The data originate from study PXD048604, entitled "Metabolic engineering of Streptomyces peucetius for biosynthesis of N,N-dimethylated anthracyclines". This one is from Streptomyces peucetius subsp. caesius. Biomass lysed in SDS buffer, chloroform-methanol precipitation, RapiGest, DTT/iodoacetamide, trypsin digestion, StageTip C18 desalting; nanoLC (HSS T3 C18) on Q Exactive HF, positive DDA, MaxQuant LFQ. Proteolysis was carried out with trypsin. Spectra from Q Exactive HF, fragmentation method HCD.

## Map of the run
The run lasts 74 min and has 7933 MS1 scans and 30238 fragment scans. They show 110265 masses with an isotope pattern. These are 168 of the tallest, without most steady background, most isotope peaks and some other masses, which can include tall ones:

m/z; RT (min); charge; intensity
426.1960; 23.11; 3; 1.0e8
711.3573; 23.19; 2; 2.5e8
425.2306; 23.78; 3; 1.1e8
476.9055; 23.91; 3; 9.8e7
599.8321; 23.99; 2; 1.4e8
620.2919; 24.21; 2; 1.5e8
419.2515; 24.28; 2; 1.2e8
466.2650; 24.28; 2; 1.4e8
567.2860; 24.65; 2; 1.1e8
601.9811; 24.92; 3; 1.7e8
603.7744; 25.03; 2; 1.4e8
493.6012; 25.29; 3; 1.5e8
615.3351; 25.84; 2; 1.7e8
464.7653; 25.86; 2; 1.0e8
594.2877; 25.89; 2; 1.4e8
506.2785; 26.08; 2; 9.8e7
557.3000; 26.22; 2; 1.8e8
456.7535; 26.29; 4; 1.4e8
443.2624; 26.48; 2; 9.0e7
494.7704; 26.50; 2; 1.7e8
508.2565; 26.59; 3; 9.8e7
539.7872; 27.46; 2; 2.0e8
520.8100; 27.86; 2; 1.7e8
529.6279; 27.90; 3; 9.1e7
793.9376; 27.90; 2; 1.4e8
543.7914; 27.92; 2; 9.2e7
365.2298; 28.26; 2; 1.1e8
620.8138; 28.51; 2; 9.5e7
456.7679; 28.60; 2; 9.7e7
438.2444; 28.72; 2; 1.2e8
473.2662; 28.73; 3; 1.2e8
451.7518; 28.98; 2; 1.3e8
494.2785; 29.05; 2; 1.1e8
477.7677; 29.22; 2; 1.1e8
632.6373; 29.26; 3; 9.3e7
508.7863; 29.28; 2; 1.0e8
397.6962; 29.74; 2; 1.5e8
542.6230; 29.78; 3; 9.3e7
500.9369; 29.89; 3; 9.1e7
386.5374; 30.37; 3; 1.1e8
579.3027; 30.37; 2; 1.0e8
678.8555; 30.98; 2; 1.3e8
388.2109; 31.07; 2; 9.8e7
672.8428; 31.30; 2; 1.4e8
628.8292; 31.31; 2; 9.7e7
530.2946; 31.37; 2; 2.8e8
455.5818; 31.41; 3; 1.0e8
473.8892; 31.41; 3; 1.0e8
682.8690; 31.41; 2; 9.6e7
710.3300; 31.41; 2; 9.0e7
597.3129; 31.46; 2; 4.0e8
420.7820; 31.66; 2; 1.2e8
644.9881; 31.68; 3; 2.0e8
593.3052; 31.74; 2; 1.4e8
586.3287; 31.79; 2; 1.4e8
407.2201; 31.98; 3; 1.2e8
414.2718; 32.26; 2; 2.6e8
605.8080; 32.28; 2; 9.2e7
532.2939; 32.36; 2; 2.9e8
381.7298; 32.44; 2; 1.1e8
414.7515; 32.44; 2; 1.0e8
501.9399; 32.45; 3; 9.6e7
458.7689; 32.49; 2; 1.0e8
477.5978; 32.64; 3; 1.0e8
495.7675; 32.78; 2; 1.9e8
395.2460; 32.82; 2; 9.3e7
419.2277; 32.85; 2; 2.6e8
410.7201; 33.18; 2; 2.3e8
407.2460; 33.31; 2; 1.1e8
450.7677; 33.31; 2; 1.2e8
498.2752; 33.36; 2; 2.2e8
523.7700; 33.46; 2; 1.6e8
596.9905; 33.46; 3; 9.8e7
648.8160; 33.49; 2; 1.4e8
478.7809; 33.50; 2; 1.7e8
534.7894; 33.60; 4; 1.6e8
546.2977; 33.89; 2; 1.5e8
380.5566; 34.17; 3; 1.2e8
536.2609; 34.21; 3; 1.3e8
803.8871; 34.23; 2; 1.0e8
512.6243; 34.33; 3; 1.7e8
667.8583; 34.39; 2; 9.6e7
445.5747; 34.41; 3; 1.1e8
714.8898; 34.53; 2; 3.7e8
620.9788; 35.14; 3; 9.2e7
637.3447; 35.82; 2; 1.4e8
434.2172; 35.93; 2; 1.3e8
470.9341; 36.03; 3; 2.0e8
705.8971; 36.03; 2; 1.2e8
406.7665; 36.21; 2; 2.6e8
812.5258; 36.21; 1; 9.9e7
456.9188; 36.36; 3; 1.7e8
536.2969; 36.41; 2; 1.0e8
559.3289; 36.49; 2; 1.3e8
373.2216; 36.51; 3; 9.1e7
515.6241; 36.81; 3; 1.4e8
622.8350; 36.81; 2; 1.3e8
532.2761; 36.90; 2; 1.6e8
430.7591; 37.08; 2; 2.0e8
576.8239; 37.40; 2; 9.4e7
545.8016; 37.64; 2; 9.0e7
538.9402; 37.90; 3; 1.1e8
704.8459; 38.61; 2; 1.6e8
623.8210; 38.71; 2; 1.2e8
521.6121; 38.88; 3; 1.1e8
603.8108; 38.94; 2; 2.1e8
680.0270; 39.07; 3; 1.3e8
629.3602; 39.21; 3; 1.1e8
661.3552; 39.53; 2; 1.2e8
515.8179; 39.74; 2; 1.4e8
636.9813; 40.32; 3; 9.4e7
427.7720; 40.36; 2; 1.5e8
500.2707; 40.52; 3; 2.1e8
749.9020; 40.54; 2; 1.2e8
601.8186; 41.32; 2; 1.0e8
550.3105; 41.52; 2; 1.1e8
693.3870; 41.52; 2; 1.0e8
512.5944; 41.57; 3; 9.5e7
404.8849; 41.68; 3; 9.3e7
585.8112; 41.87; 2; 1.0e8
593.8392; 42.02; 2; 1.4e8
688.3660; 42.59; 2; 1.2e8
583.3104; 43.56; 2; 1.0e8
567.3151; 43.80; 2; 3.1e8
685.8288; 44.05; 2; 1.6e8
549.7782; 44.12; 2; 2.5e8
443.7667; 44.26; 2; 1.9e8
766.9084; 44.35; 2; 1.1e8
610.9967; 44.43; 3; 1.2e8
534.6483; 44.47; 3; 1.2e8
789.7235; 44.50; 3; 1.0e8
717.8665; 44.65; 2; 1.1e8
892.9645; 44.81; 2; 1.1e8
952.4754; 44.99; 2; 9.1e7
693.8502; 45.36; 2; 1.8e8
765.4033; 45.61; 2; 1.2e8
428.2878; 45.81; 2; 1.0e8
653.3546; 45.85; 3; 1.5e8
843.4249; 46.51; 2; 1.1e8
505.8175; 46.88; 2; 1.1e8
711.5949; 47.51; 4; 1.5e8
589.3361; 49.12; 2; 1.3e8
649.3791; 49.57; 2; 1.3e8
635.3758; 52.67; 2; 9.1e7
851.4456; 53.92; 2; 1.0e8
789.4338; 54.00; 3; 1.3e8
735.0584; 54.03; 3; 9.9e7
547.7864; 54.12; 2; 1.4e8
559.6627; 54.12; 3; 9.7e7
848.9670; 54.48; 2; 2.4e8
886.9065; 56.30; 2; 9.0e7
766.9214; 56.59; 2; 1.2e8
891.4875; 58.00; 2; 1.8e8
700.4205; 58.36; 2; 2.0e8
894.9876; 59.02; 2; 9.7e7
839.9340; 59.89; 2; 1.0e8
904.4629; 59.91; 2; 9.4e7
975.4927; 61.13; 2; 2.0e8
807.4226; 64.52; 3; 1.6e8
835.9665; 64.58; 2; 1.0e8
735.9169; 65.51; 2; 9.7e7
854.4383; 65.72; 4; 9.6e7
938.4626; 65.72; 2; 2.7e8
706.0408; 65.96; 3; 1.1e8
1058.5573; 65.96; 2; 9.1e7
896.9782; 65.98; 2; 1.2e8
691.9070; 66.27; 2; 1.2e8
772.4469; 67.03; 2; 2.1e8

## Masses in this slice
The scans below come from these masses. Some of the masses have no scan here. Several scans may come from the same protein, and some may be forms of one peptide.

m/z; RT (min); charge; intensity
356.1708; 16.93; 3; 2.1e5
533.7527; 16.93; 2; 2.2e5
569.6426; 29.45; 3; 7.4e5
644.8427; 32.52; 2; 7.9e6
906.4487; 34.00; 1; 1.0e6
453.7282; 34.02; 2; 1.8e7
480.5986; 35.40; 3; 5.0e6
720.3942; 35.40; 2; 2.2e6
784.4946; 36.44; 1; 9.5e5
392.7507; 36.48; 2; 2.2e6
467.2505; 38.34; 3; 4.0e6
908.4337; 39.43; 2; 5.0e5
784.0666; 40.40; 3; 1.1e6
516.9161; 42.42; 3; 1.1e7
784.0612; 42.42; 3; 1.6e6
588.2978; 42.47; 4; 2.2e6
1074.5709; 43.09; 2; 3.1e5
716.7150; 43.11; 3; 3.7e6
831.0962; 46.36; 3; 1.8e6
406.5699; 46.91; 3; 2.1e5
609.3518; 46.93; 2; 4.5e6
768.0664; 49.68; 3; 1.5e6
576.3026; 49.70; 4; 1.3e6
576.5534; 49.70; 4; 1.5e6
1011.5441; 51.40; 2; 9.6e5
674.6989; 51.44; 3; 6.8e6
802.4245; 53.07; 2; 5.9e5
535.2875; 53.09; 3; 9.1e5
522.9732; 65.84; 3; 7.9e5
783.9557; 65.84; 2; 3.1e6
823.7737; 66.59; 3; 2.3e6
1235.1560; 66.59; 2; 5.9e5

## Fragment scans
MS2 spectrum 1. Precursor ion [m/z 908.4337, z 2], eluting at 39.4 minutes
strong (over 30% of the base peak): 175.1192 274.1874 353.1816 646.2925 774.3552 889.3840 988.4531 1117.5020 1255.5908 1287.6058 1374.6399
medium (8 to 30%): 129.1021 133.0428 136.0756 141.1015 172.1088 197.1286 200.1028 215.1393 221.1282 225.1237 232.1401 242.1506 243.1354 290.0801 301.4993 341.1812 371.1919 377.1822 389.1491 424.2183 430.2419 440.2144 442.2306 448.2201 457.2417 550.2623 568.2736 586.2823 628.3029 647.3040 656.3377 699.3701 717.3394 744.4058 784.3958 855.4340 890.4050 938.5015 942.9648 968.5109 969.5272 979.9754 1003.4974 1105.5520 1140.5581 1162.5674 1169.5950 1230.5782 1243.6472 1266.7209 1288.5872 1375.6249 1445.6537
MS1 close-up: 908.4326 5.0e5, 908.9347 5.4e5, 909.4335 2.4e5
Annotated peaks: [(274.1874, "y2"), (774.3552, "y7"), (646.2925, "y5"), (353.1816, "b3-H2O"), (889.3840, "y8"), (175.1192, "y1"), (1117.5020, "y10"), (988.4531, "y9"), (1287.6058, "y12"), (1374.6399, "y13"), (1445.6537, "y14"), (424.2183, "b4-H2O"), (200.1028, "QA internal"), (225.1237, "b2-H2O"), (371.1919, "b3"), (215.1393, "a2"), (242.1506, "LQ internal"), (568.2736, "b6-H2O"), (133.0428, "imm C(cam)"), (717.3394, "y6"), (586.2823, "b6"), (243.1354, "b2"), (442.2306, "b4"), (699.3701, "b7"), (172.1088, "QA-CO internal"), (1230.5782, "y11")]
ID: ELQASGLEVDGAPC(cam)DVR
Probability correct: 99%
Could also be: none

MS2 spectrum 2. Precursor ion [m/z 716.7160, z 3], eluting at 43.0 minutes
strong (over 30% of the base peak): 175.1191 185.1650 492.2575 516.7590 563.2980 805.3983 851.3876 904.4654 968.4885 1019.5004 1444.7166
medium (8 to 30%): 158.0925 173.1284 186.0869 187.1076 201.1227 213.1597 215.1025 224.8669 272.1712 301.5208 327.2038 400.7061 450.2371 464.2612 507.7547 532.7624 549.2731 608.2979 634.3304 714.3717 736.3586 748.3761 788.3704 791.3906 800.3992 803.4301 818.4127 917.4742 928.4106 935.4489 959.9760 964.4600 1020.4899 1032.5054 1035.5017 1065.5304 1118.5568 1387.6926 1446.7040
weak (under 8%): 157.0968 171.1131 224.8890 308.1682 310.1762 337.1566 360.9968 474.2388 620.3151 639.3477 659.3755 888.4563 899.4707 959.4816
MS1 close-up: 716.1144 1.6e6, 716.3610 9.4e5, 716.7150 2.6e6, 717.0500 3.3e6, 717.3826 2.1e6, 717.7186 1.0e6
Annotated peaks: [(185.1650, "a2"), (805.3983, "y8"), (968.4885, "y20 2+"), (563.2980, "y5"), (492.2575, "PSGLH internal"), (1444.7166, "y15"), (1019.5004, "y10"), (175.1191, "y1"), (904.4654, "y9"), (634.3304, "y6"), (213.1597, "b2"), (1387.6926, "y14"), (173.1284, "TV-CO internal"), (748.3761, "y7"), (791.3906, "y16 2+"), (549.2731, "PSGLHG internal"), (158.0925, "y1-NH3"), (187.1076, "VD-CO internal"), (201.1227, "TV internal"), (788.3704, "y8-NH3"), (959.9760, "y20-NH3 2+"), (186.0869, "NA internal"), (1118.5568, "y11"), (215.1025, "VD internal"), (959.4816, "y20-H2O 2+"), (171.1131, "GL internal"), (157.0968, "VG internal")]
ID: VIPSGLHGPATVDVGNAGTVMR
Probability correct: 99%
Could also be: none

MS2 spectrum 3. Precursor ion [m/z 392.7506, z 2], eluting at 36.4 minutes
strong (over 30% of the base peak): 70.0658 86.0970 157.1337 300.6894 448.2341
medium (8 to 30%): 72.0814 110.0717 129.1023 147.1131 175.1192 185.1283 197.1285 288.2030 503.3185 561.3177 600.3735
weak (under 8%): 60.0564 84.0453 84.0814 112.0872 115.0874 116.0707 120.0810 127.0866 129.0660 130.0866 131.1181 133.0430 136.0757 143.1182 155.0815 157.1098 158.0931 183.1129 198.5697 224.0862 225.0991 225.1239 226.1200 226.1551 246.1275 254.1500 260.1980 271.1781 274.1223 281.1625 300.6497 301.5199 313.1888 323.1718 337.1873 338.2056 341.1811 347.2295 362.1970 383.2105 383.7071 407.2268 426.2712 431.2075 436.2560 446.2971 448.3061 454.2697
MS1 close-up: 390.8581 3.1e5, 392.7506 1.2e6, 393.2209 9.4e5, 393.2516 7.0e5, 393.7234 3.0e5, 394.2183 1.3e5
Annotated peaks: [(86.0970, "imm L/I"), (157.1337, "a2"), (300.6894, "y6 2+"), (70.0658, "imm P"), (503.3185, "y5"), (129.1023, "y1-H2O"), (600.3735, "y6"), (185.1283, "b2"), (72.0814, "imm V"), (147.1131, "y1"), (155.0815, "PG internal"), (130.0866, "y1-NH3"), (347.2295, "y3"), (84.0814, "imm K-NH3"), (341.1811, "PGVS internal"), (254.1500, "PGV internal"), (260.1980, "y2"), (446.2971, "y4"), (127.0866, "PG-CO internal"), (454.2697, "PGVSL internal")]
ID: ALPGVSLK
Probability correct: 99%
Could also be: none

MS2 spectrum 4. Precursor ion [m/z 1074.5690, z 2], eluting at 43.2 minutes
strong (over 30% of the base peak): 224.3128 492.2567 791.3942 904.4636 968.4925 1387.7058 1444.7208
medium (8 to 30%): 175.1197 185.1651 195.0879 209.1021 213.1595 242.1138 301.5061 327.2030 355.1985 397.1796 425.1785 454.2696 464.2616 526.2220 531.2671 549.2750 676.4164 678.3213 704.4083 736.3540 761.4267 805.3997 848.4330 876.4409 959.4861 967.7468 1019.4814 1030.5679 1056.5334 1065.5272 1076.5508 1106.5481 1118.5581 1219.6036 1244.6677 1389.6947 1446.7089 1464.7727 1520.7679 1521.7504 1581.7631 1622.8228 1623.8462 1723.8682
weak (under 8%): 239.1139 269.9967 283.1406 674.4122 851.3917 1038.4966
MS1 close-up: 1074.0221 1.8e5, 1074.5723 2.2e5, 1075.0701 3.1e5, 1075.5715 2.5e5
Same neutral mass as scan 2, at another charge and at about the same time. Recurring here: scan 2's y8, y9, y10, y11, y14, y15, y16 2+ and y20 2+.
Annotated peaks: [(968.4925, "y20 2+"), (1444.7208, "y15"), (1387.7058, "y14"), (904.4636, "y9"), (791.3942, "y16 2+"), (492.2567, "PSGLH internal"), (704.4083, "b7"), (1019.4814, "y10"), (959.4861, "y20-H2O 2+"), (1581.7631, "y16"), (355.1985, "IPSG internal"), (175.1197, "y1"), (1219.6036, "y12"), (549.2750, "PSGLHG internal"), (1118.5581, "y11"), (805.3997, "y8"), (761.4267, "b8"), (454.2696, "b5"), (185.1651, "a2"), (676.4164, "a7"), (242.1138, "PSG internal"), (1030.5679, "b11"), (195.0879, "HG internal"), (1244.6677, "b13"), (876.4409, "y18 2+"), (213.1595, "b2")]
ID: VIPSGLHGPATVDVGNAGTVMR
Probability correct: 99%
Could also be: none

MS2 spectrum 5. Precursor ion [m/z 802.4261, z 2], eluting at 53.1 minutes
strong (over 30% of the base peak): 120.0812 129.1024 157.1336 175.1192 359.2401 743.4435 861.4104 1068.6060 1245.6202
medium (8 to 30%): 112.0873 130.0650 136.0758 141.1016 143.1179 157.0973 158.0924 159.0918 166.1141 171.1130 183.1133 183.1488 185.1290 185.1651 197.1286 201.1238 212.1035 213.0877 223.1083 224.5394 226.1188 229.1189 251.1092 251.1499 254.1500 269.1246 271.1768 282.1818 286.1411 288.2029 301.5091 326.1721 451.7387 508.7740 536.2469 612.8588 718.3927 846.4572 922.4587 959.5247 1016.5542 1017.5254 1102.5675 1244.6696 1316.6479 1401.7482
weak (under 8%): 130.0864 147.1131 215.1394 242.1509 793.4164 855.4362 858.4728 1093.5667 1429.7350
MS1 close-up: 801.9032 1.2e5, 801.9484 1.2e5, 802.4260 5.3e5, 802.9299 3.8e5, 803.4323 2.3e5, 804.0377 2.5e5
Annotated peaks: [(175.1192, "y1"), (359.2401, "y3"), (743.4435, "y7"), (861.4104, "b7"), (1245.6202, "b11"), (1068.6060, "y10"), (157.1336, "AL-CO internal"), (129.1024, "GV-CO internal"), (136.0758, "imm Y"), (536.2469, "b4"), (223.1083, "a2"), (185.1290, "AL internal"), (612.8588, "y11 2+"), (229.1189, "LN(deam) internal"), (271.1768, "y2-NH3"), (158.0924, "y1-NH3"), (201.1238, "LN(deam)-CO internal"), (288.2029, "y2"), (157.0973, "GV internal"), (1316.6479, "b12"), (112.0873, "imm R-NH3"), (286.1411, "LN(deam)G internal"), (1401.7482, "a13"), (326.1721, "PLN(deam) internal"), (793.4164, "prec-H2O 2+"), (1429.7350, "b13"), (858.4728, "y8")]
ID: SYERPLN(deam)GVIDALR
Probability correct: 99%
Could also be: none

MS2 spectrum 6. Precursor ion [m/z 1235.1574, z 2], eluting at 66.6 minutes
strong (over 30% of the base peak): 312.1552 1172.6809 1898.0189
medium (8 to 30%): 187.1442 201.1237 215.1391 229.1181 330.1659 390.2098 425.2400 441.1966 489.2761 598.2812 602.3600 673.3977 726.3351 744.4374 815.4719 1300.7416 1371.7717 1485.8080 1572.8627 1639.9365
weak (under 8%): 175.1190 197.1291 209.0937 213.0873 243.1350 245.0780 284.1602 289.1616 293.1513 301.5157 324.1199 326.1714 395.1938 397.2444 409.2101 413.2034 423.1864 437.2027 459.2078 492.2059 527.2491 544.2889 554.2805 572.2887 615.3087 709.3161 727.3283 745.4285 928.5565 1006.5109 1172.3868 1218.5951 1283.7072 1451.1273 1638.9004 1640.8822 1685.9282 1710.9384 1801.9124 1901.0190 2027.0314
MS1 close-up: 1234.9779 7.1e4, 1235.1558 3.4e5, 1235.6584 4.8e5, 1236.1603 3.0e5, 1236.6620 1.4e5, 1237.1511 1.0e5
Annotated peaks: [(1172.6809, "y12"), (1898.0189, "y19"), (312.1552, "b3-H2O"), (330.1659, "b3"), (390.2098, "y4"), (1572.8627, "y16"), (1300.7416, "y13"), (815.4719, "y9"), (425.2400, "b4-H2O"), (1371.7717, "y14"), (744.4374, "y8"), (489.2761, "y5"), (201.1237, "a2"), (229.1181, "b2"), (1485.8080, "y15"), (673.3977, "y7"), (187.1442, "LT-CO internal"), (215.1391, "LT internal"), (598.2812, "PDLSNA internal"), (602.3600, "y6"), (326.1714, "PDL internal"), (1685.9282, "y17"), (289.1616, "y3"), (1283.7072, "y13-NH3"), (554.2805, "b5-H2O"), (2027.0314, "y20"), (213.0873, "PD internal"), (928.5565, "y10"), (572.2887, "b5"), (243.1350, "IE internal"), (527.2491, "PDLSN internal"), (175.1190, "y1"), (413.2034, "PDLS internal"), (197.1291, "LT-H2O internal")]
ID: DLTIEPDLSNAQPFLAAALVTGGR
Probability correct: 99%
Could also be: none

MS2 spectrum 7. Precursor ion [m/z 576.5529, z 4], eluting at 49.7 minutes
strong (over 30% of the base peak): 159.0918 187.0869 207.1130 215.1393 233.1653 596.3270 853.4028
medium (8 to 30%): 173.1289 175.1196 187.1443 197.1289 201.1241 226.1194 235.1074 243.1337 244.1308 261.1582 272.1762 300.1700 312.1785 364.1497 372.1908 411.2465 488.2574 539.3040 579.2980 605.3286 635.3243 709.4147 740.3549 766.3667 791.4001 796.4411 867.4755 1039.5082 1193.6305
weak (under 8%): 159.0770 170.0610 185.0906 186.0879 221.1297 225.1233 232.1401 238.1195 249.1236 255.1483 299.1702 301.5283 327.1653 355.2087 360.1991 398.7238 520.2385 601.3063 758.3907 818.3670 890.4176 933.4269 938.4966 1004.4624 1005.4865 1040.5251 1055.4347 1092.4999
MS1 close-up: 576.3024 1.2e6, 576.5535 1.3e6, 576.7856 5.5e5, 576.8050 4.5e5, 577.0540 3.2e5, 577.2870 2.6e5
Annotated peaks: [(596.3270, "y5"), (215.1393, "a2"), (175.1196, "y1"), (1193.6305, "y12"), (796.4411, "y7"), (243.1337, "b2"), (372.1908, "b3-H2O"), (709.4147, "y6"), (867.4755, "y8"), (312.1785, "y2"), (539.3040, "y4"), (411.2465, "y3"), (579.2980, "y5-NH3"), (364.1497, "SFE internal"), (299.1702, "IGQ internal"), (355.2087, "y6 2+"), (398.7238, "y7 2+"), (327.1653, "PSAA internal"), (520.2385, "FEDK internal"), (225.1233, "b2-H2O")]
ID: ELFLSFEDKPSAAASIGQVHR isolated at M+1
Probability correct: 99%
Could also be: none

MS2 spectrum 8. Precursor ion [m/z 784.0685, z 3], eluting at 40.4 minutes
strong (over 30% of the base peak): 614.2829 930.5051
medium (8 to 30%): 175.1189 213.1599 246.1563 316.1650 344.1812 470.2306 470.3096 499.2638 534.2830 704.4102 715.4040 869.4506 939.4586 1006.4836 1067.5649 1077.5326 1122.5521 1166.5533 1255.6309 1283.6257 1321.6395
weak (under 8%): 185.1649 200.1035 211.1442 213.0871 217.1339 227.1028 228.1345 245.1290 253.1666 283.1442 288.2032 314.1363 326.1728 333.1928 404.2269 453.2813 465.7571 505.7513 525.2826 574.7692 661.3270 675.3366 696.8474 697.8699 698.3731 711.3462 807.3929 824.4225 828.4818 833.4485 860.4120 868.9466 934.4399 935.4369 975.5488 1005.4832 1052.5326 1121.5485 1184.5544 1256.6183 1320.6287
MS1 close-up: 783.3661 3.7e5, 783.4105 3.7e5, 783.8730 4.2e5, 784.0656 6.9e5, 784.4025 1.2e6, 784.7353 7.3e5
Annotated peaks: [(930.5051, "y8"), (614.2829, "b6"), (175.1189, "y1"), (1283.6257, "b13"), (1067.5649, "y9"), (939.4586, "b9"), (704.4102, "y6"), (499.2638, "b5"), (1255.6309, "a13"), (534.2830, "y9 2+"), (869.4506, "y16 2+ M+1"), (470.2306, "b9 2+"), (1166.5533, "b12-H2O"), (470.3096, "y4"), (1184.5544, "b12"), (833.4485, "y7"), (807.3929, "b8-NH3"), (868.9466, "y16 2+"), (465.7571, "y8 2+"), (211.1442, "PL internal"), (525.2826, "y9-H2O 2+"), (213.0871, "DP internal"), (711.3462, "b7"), (227.1028, "PE internal"), (326.1728, "DPL internal"), (253.1666, "b2-NH3"), (505.7513, "b10 2+"), (824.4225, "b8"), (453.2813, "y4-NH3")]
ID: IRGGDDPLDASSVHPEAYPVVR
Probability correct: 99%
Could also be: none

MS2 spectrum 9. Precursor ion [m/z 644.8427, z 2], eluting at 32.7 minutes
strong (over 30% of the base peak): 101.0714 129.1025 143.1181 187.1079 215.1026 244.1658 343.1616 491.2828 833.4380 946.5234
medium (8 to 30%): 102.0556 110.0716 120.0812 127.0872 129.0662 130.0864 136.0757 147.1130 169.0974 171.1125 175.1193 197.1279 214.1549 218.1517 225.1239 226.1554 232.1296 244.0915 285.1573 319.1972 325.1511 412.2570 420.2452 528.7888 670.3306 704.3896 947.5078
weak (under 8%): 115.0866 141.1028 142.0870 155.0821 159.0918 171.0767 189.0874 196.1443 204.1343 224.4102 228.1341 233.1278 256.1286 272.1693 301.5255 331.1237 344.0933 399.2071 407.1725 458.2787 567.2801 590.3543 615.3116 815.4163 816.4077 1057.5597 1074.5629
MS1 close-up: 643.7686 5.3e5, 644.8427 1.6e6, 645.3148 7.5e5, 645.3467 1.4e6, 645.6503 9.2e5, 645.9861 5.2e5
Annotated peaks: [(187.1079, "a2"), (143.1181, "VA-CO internal"), (101.0714, "imm Q"), (833.4380, "y8"), (343.1616, "b3"), (129.1025, "y1-H2O"), (215.1026, "b2"), (491.2828, "y5"), (946.5234, "y9"), (147.1130, "y1"), (420.2452, "y4"), (528.7888, "y10-H2O 2+"), (171.1125, "VA internal"), (319.1972, "y3"), (130.0864, "y1-NH3"), (704.3896, "y7"), (285.1573, "NVA internal"), (102.0556, "imm E"), (218.1517, "y2"), (325.1511, "b3-H2O"), (244.0915, "EN internal"), (567.2801, "b5-H2O"), (1057.5597, "y10-NH3"), (590.3543, "y6"), (816.4077, "y8-NH3"), (228.1341, "VQ internal")]
ID: DVQIENVATTAK
Probability correct: 99%
Could also be: none

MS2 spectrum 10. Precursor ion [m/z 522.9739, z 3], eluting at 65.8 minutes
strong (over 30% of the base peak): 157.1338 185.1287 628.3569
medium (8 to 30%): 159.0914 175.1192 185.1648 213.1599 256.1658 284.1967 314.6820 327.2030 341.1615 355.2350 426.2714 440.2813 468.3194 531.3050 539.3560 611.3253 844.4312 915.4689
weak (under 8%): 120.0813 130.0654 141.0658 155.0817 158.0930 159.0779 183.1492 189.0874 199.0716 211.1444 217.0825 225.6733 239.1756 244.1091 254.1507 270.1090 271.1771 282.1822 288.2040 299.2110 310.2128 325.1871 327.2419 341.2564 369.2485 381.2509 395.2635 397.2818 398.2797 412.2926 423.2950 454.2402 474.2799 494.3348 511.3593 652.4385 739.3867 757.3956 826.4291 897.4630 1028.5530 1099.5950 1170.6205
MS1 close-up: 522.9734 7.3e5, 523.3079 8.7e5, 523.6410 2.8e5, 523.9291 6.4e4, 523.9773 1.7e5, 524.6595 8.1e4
Annotated peaks: [(628.3569, "y5"), (185.1287, "b2"), (157.1338, "a2"), (531.3050, "y4"), (314.6820, "y5 2+"), (256.1658, "LAA internal"), (284.1967, "b3"), (844.4312, "y7"), (175.1192, "y1"), (539.3560, "b6"), (915.4689, "y8"), (185.1648, "LV-CO internal"), (213.1599, "LV internal"), (355.2350, "VLAA internal"), (341.1615, "PGW internal"), (327.2030, "AALA internal"), (159.0914, "imm W"), (468.3194, "b5"), (611.3253, "y5-NH3"), (288.2040, "y2"), (369.2485, "LAAL internal"), (199.0716, "SE-H2O internal"), (474.2799, "y3"), (757.3956, "y6"), (1028.5530, "y9"), (155.0817, "PG internal"), (244.1091, "GW internal"), (511.3593, "a6"), (397.2818, "b4"), (897.4630, "y8-H2O"), (1170.6205, "y11"), (271.1771, "y2-NH3"), (217.0825, "SE internal"), (189.0874, "SE-CO internal"), (739.3867, "y6-H2O"), (652.4385, "b7"), (1099.5950, "y10"), (159.0779, "AS internal"), (141.0658, "AS-H2O internal"), (158.0930, "y1-NH3"), (826.4291, "y7-H2O")]
ID: ALVLAALASEPGWLR
Probability correct: 99%
Could also be: none

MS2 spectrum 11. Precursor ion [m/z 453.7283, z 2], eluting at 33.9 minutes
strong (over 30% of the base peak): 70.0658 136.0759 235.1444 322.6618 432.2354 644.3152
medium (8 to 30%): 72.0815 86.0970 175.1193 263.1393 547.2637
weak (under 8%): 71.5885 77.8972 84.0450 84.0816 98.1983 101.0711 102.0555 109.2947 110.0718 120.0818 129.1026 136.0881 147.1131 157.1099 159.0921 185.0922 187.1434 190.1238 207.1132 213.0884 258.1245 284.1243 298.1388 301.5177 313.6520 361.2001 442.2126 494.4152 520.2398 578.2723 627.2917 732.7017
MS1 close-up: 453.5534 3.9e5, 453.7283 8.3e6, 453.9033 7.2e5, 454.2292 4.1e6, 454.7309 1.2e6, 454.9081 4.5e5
Annotated peaks: [(136.0759, "imm Y"), (235.1444, "a2"), (644.3152, "y5"), (70.0658, "imm P"), (322.6618, "y5 2+"), (432.2354, "y3"), (72.0815, "imm V"), (547.2637, "y4"), (175.1193, "y1"), (263.1393, "b2"), (213.0884, "PD internal"), (185.0922, "PD-CO internal"), (284.1243, "PDA internal"), (361.2001, "y2"), (159.0921, "imm W"), (627.2917, "y5-NH3"), (258.1245, "AW internal"), (157.1099, "y1-H2O")]
ID: YVPDAWR
Probability correct: 99%
Could also be: none

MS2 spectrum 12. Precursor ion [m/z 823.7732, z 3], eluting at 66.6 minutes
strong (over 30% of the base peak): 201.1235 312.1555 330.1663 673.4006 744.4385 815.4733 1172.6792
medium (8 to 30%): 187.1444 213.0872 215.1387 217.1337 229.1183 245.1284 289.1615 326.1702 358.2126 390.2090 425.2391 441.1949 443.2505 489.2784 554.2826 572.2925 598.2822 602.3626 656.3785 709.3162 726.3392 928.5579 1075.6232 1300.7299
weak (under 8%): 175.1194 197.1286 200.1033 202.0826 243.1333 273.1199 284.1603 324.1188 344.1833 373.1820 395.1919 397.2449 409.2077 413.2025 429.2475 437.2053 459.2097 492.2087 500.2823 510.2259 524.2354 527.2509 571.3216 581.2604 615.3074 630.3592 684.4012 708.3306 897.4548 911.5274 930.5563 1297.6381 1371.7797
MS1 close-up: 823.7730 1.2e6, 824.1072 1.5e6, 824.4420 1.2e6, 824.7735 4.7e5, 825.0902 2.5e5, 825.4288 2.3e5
The same neutral mass as scan 6, at another charge and at about the same time. Shared peaks include that scan's y6, y7, y8, y9, y10, y12, y13 and y14.
Annotated peaks: [(1172.6792, "y12"), (815.4733, "y9"), (312.1555, "b3-H2O"), (744.4385, "y8"), (330.1663, "b3"), (201.1235, "a2"), (673.4006, "y7"), (489.2784, "y5"), (602.3626, "y6"), (229.1183, "b2"), (425.2391, "b4-H2O"), (217.1337, "PF-CO internal"), (928.5579, "y10"), (245.1284, "PF internal"), (390.2090, "y4"), (289.1615, "y3"), (358.2126, "PFL internal"), (187.1444, "LT-CO internal"), (215.1387, "LT internal"), (598.2822, "PDLSNA internal"), (572.2925, "b5"), (213.0872, "PD internal"), (554.2826, "b5-H2O"), (1075.6232, "y11"), (1300.7299, "y13"), (656.3785, "y7-NH3"), (326.1702, "PDL internal"), (443.2505, "b4"), (175.1194, "y1"), (344.1833, "TIE internal"), (373.1820, "y4-NH3"), (413.2025, "PDLS internal"), (429.2475, "PFLA internal"), (273.1199, "SNA internal"), (911.5274, "y10-NH3"), (1297.6381, "b12"), (197.1286, "LT-H2O internal"), (571.3216, "PFLAAA internal"), (202.0826, "SN internal"), (243.1333, "IE internal"), (1371.7797, "y14"), (200.1033, "AQ internal"), (897.4548, "b8")]
ID: DLTIEPDLSNAQPFLAAALVTGGR
Probability correct: 99%
Could also be: none

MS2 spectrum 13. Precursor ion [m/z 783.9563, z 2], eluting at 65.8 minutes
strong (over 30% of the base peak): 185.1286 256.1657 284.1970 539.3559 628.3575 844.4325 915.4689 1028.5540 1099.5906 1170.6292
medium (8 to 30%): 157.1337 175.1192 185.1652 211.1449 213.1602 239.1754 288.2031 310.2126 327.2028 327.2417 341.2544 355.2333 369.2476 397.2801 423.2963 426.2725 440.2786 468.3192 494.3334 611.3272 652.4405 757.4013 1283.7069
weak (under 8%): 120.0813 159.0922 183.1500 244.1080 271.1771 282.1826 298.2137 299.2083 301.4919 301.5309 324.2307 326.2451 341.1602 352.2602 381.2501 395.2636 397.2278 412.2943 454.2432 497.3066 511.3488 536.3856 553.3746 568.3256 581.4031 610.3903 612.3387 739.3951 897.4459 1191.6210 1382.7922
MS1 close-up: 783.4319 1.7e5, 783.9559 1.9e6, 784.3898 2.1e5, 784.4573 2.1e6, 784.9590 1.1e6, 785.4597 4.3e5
The same neutral mass as scan 10, in a different charge state and at about the same time. The peaks in common include scan 10's y2, y5, y6, y7, y8, y9, y10 and y11.
Annotated peaks: [(628.3575, "y5"), (915.4689, "y8"), (185.1286, "b2"), (284.1970, "b3"), (844.4325, "y7"), (1028.5540, "y9"), (1099.5906, "y10"), (1170.6292, "y11"), (256.1657, "LAA internal"), (539.3559, "b6"), (157.1337, "a2"), (175.1192, "y1"), (355.2333, "VLAA internal"), (327.2028, "AALA internal"), (468.3192, "b5"), (757.4013, "y6"), (1283.7069, "y12"), (369.2476, "LAAL internal"), (397.2801, "b4"), (213.1602, "LV internal"), (611.3272, "y5-NH3"), (288.2031, "y2"), (185.1652, "LV-CO internal"), (652.4405, "b7"), (341.1602, "PGW internal"), (739.3951, "y6-H2O"), (159.0922, "imm W"), (326.2451, "LVL internal"), (271.1771, "y2-NH3"), (1382.7922, "y13"), (454.2432, "PGWL internal"), (244.1080, "GW internal")]
ID: ALVLAALASEPGWLR
Probability correct: 99%
Could also be: none

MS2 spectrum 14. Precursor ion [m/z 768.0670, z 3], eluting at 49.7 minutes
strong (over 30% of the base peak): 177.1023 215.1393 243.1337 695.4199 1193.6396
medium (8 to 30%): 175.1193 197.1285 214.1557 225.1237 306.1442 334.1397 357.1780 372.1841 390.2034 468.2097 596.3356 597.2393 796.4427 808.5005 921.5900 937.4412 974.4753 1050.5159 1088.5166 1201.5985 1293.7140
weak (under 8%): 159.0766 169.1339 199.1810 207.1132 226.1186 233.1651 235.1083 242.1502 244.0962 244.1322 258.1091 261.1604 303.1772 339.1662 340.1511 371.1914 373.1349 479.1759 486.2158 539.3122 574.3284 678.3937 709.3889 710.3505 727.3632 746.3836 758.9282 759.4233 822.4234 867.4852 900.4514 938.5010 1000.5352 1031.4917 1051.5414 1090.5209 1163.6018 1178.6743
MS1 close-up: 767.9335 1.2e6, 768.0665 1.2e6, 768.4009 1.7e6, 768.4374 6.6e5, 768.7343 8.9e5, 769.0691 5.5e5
Annotated peaks: [(1193.6396, "y12"), (215.1393, "a2"), (243.1337, "b2"), (596.3356, "y5"), (175.1193, "y1"), (796.4427, "y7"), (225.1237, "b2-H2O"), (390.2034, "b3"), (867.4852, "y8"), (938.5010, "y9"), (900.4514, "y17 2+"), (539.3122, "y4"), (479.1759, "SFED internal")]
ID: ELFLSFEDKPSAAASIGQVHR
Probability correct: 99%
Could also be: none
Probably co-isolated: QLDQELIPPVVQR, 2+, precursor 767.93. Ions: b2 242.1502, y2 303.1772, b3 357.1780, y6 695.4199, b6 727.3632, y7 808.5005, y8 921.5900, y11 1293.7140

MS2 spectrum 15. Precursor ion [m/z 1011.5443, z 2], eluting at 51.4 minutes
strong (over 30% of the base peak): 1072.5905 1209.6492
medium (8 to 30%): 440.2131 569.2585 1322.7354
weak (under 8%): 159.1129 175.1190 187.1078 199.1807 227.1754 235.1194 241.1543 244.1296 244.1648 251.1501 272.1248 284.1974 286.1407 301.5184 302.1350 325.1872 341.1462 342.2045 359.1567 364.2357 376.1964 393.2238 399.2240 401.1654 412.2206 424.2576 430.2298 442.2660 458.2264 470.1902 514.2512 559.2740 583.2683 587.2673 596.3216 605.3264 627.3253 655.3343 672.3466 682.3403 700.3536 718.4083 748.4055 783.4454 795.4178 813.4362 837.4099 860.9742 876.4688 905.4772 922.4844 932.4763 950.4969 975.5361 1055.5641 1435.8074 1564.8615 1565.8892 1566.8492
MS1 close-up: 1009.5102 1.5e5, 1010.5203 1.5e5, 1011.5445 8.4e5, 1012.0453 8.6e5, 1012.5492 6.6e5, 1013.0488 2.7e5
Annotated peaks: [(1072.5905, "y10"), (1209.6492, "y11"), (1322.7354, "y12"), (569.2585, "b6-H2O"), (440.2131, "b5-H2O"), (950.4969, "b9"), (587.2673, "b6"), (876.4688, "y8"), (682.3403, "b7-H2O"), (1564.8615, "y14"), (175.1190, "y1"), (401.1654, "DGVE internal"), (700.3536, "b7"), (341.1462, "b4-H2O"), (1435.8074, "y13"), (359.1567, "b4"), (430.2298, "a5"), (748.4055, "y7"), (975.5361, "y9"), (393.2238, "y3"), (272.1248, "VDG internal"), (251.1501, "LH internal"), (458.2264, "b5"), (199.1807, "IL-CO internal"), (187.1078, "b2"), (860.9742, "y16 2+"), (286.1407, "GVE internal"), (605.3264, "y11 2+"), (159.1129, "a2"), (1055.5641, "y10-NH3"), (364.2357, "ILH internal"), (227.1754, "IL internal"), (932.4763, "b9-H2O"), (795.4178, "b8-H2O"), (718.4083, "y13 2+"), (813.4362, "b8"), (376.1964, "y3-NH3"), (399.2240, "GVEI internal"), (302.1350, "b3"), (342.2045, "VEI internal"), (235.1194, "HP internal"), (559.2740, "a6"), (325.1872, "PVQ internal")]
ID: SVDGVEILHPVQANAVFAR
Probability correct: 99%
Could also be: none

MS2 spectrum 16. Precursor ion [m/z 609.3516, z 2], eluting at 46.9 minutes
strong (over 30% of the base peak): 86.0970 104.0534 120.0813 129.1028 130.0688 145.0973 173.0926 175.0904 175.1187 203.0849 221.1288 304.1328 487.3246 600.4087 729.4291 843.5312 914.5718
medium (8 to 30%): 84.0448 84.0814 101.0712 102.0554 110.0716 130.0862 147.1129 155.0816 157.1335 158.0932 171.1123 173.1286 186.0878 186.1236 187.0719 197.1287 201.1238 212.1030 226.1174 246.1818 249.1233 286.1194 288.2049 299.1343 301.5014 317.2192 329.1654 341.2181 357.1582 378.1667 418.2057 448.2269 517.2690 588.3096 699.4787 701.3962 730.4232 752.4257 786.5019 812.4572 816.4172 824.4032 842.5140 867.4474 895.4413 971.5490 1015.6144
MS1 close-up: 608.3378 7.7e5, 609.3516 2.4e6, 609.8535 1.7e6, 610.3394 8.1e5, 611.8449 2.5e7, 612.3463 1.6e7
Annotated peaks: [(86.0970, "imm L/I"), (843.5312, "y9"), (175.0904, "a2"), (104.0534, "imm M"), (203.0849, "b2"), (173.0926, "AT internal"), (600.4087, "y6"), (487.3246, "y5"), (145.0973, "AT-CO internal"), (129.1028, "y1-H2O"), (914.5718, "y10"), (304.1328, "b3"), (286.1194, "b3-H2O"), (1015.6144, "y11"), (147.1129, "y1"), (317.2192, "y3"), (84.0814, "imm K-NH3"), (130.0862, "y1-NH3"), (786.5019, "y8"), (171.1123, "IG internal"), (155.0816, "AT-H2O internal"), (246.1818, "y2"), (699.4787, "y7"), (357.1582, "b4-H2O"), (341.2181, "GLAV internal")]
ID: MATAGSVIGLAVK
Probability correct: 99%
Could also be: none
Probably co-isolated: LDRPPMNALDIAVQDR, 3+, precursor 608.66. Ions: y1 175.1187, y3 418.2057, y5 588.3096, y6 701.3962, y7 816.4172, b8 895.4413

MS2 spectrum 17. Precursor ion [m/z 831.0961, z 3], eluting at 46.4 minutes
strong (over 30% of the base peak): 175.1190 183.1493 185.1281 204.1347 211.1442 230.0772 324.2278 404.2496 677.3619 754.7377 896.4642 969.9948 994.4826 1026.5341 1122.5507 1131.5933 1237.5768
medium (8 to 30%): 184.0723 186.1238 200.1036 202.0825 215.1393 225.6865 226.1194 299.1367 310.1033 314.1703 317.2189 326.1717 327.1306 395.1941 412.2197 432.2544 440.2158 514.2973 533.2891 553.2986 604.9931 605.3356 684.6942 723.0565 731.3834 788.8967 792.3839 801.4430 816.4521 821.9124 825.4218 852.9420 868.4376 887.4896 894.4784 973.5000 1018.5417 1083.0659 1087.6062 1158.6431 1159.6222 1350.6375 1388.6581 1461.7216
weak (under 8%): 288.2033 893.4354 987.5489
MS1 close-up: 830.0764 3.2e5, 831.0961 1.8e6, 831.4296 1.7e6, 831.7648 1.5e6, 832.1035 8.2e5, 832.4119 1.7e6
Annotated peaks: [(1026.5341, "y19 2+"), (754.7377, "y21 3+"), (230.0772, "b2"), (204.1347, "y2"), (969.9948, "y18 2+"), (324.2278, "PIL internal"), (896.4642, "y17 2+"), (404.2496, "y4"), (1131.5933, "y21 2+"), (327.1306, "b3"), (731.3834, "y14 2+"), (202.0825, "a2"), (440.2158, "b4"), (317.2189, "y3"), (553.2986, "b5"), (186.1238, "y2-H2O"), (299.1367, "a3"), (852.9420, "y16 2+"), (788.8967, "y15 2+"), (326.1717, "DPI internal"), (825.4218, "prec-NH3 3+"), (533.2891, "y5"), (412.2197, "a4")]
ID: (cam)-GDPILFSKDEGIRAETTAESLGK
Probability correct: 65%
Could also be: GD(cam)PILFSKDEGIRAETTAESLGK - 5%

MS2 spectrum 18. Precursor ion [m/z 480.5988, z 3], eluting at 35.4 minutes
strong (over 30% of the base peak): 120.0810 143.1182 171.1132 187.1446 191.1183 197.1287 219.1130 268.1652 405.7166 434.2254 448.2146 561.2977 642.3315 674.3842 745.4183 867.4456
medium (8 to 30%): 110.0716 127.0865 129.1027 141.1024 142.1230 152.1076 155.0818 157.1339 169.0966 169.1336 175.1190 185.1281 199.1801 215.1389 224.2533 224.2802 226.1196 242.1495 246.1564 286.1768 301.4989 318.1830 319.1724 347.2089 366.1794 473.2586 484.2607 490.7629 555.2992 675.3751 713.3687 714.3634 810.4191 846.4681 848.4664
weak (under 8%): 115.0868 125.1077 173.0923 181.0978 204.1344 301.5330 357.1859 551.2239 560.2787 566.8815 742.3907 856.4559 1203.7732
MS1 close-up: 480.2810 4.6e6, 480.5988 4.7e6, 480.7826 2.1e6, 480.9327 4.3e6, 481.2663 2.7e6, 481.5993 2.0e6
Annotated peaks: [(120.0810, "imm F"), (191.1183, "a2"), (219.1130, "b2"), (867.4456, "y9"), (268.1652, "LGP internal"), (434.2254, "y9 2+"), (642.3315, "y6"), (405.7166, "y8 2+"), (713.3687, "y7"), (810.4191, "y8"), (175.1190, "y1"), (242.1495, "VAA internal"), (555.2992, "y5"), (318.1830, "b3"), (484.2607, "y4"), (110.0716, "imm H"), (490.7629, "y10 2+"), (226.1196, "GPA internal"), (246.1564, "y2"), (347.2089, "y3"), (357.1859, "y7 2+")]
ID: AFVAALGPASAHTAR
Probability correct: 99%
Could also be: none

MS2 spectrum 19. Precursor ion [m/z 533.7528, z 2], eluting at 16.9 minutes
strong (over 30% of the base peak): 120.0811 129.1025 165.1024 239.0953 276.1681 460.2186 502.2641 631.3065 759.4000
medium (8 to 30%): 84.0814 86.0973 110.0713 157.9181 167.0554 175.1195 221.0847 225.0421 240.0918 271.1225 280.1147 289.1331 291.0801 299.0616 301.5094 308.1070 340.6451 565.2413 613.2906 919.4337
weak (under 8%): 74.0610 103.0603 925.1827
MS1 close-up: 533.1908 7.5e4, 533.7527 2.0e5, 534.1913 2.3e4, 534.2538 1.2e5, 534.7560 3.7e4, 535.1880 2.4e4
Annotated peaks: [(502.2641, "y4"), (120.0811, "imm F"), (759.4000, "y6"), (276.1681, "y2"), (631.3065, "y5"), (460.2186, "y7 2+"), (308.1070, "b2"), (84.0814, "imm K-NH3"), (175.1195, "y1"), (289.1331, "C(cam)K internal"), (565.2413, "b4"), (613.2906, "y5-H2O"), (280.1147, "a2"), (919.4337, "y7"), (74.0610, "imm T")]
ID: FC(cam)KEPETR
Probability correct: 99%
Could also be: none

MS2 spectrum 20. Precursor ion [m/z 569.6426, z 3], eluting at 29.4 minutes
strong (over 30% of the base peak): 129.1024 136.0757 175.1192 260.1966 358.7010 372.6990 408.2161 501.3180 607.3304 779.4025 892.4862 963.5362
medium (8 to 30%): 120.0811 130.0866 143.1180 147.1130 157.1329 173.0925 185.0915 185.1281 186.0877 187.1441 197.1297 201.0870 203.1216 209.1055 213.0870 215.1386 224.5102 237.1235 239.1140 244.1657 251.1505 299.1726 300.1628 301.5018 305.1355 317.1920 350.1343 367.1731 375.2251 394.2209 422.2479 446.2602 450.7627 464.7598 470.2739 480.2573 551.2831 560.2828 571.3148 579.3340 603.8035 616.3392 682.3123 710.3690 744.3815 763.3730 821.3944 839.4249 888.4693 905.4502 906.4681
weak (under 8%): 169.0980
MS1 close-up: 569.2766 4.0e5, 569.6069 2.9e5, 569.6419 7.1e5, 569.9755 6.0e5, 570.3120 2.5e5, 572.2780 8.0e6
Annotated peaks: [(607.3304, "b5"), (372.6990, "b6 2+"), (136.0757, "imm Y"), (175.1192, "y1"), (779.4025, "y7"), (408.2161, "b7 2+"), (501.3180, "y5"), (892.4862, "y8"), (963.5362, "y9"), (350.1343, "YDA internal"), (616.3392, "y6"), (470.2739, "b4"), (579.3340, "a5"), (173.0925, "AE-CO internal"), (201.0870, "AE internal"), (710.3690, "y13-H2O 2+"), (185.1281, "AI internal"), (464.7598, "b8 2+"), (603.8035, "b10 2+"), (744.3815, "b6"), (157.1329, "AI-CO internal"), (317.1920, "y3"), (300.1628, "y3-NH3")]
ID: LRAEHHAIYDAIAAR
Probability correct: 99%
Could also be: none

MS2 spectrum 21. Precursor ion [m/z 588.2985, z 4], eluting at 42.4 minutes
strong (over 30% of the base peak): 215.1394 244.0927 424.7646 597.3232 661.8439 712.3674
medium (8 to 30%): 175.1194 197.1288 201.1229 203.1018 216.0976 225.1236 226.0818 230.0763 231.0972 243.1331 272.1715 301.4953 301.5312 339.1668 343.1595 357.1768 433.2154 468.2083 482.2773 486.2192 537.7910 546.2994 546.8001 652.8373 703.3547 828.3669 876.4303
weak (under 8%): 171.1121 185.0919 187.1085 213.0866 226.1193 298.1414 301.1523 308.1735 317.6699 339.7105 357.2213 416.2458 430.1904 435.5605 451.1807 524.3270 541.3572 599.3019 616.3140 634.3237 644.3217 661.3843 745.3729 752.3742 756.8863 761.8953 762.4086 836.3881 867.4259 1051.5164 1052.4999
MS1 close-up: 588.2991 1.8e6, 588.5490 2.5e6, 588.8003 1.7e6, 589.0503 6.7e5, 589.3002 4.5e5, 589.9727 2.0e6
Annotated peaks: [(424.7646, "y7 2+"), (597.3232, "y10 2+"), (712.3674, "y12 2+"), (215.1394, "a2"), (661.8439, "y11 2+"), (244.0927, "NE internal"), (339.1668, "b3-H2O"), (482.2773, "y8 2+"), (546.8001, "y9 2+"), (175.1194, "y1"), (468.2083, "b4-H2O"), (357.1768, "b3"), (272.1715, "y2"), (230.0763, "GGD internal"), (652.8373, "y11-H2O 2+"), (486.2192, "b4"), (226.0818, "NE-H2O internal"), (203.1018, "TE-CO internal"), (703.3547, "y19 3+"), (201.1229, "VT internal"), (231.0972, "TE internal"), (225.1236, "b2-H2O"), (537.7910, "y9-H2O 2+"), (216.0976, "NE-CO internal"), (828.3669, "b8"), (876.4303, "y16 2+"), (343.1595, "LGGD internal"), (243.1331, "b2"), (524.3270, "y4-NH3"), (761.8953, "y13 2+"), (867.4259, "y16-H2O 2+"), (171.1121, "LG internal"), (213.0866, "TE-H2O internal"), (339.7105, "y5 2+"), (541.3572, "y4"), (661.3843, "y5-NH3"), (599.3019, "b5"), (416.2458, "y7-NH3 2+"), (308.1735, "GLH internal")]
ID: EINELGGDVTETEDGLHIRPR
Probability correct: 99%
Could also be: none

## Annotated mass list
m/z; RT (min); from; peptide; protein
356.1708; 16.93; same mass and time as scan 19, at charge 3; FC(cam)KEPETR; -
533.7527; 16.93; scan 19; FC(cam)KEPETR; -
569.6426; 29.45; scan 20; LRAEHHAIYDAIAAR; -
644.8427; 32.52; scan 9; DVQIENVATTAK; aroA
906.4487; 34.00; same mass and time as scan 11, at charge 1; YVPDAWR; -
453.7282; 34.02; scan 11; YVPDAWR; -
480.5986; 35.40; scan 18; AFVAALGPASAHTAR; -
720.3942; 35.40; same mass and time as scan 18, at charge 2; AFVAALGPASAHTAR; -
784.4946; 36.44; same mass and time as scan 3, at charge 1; ALPGVSLK; -
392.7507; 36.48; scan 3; ALPGVSLK; -
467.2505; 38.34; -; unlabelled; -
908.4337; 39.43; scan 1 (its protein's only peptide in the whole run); ELQASGLEVDGAPC(cam)DVR; dpsE (rests on one peptide)
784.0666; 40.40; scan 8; IRGGDDPLDASSVHPEAYPVVR; -
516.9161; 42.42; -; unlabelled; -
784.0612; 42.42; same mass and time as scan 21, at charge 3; EINELGGDVTETEDGLHIRPR; aroA
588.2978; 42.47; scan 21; EINELGGDVTETEDGLHIRPR; aroA
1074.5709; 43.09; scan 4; VIPSGLHGPATVDVGNAGTVMR; aroA
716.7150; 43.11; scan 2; VIPSGLHGPATVDVGNAGTVMR; aroA
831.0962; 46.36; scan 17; (cam)-GDPILFSKDEGIRAETTAESLGK (uncertain); -
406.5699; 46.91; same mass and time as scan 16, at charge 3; MATAGSVIGLAVK; aroA
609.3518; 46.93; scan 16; MATAGSVIGLAVK; aroA
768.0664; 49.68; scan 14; ELFLSFEDKPSAAASIGQVHR; -
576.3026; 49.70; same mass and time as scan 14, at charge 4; ELFLSFEDKPSAAASIGQVHR; -
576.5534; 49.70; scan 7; ELFLSFEDKPSAAASIGQVHR isolated at M+1; -
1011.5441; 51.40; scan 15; SVDGVEILHPVQANAVFAR; -
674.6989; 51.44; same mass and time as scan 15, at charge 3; SVDGVEILHPVQANAVFAR; -
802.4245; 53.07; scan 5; SYERPLN(deam)GVIDALR; aroA
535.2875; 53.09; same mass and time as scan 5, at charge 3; SYERPLN(deam)GVIDALR; aroA
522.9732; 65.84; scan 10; ALVLAALASEPGWLR; aroA
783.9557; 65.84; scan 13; ALVLAALASEPGWLR; aroA
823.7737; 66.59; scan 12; DLTIEPDLSNAQPFLAAALVTGGR; aroA
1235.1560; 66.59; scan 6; DLTIEPDLSNAQPFLAAALVTGGR; aroA

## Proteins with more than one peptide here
- Scans 2, 4, 5, 6, 9, 10, 12, 13, 16 and 21: 7 peptides of 3-phosphoshikimate 1-carboxyvinyltransferase (aroA, A0ABY6IEF2). These scans cover residues 36-50, 98-119, 140-153, 259-282, 379-399 and 414-438 of its 453 residues.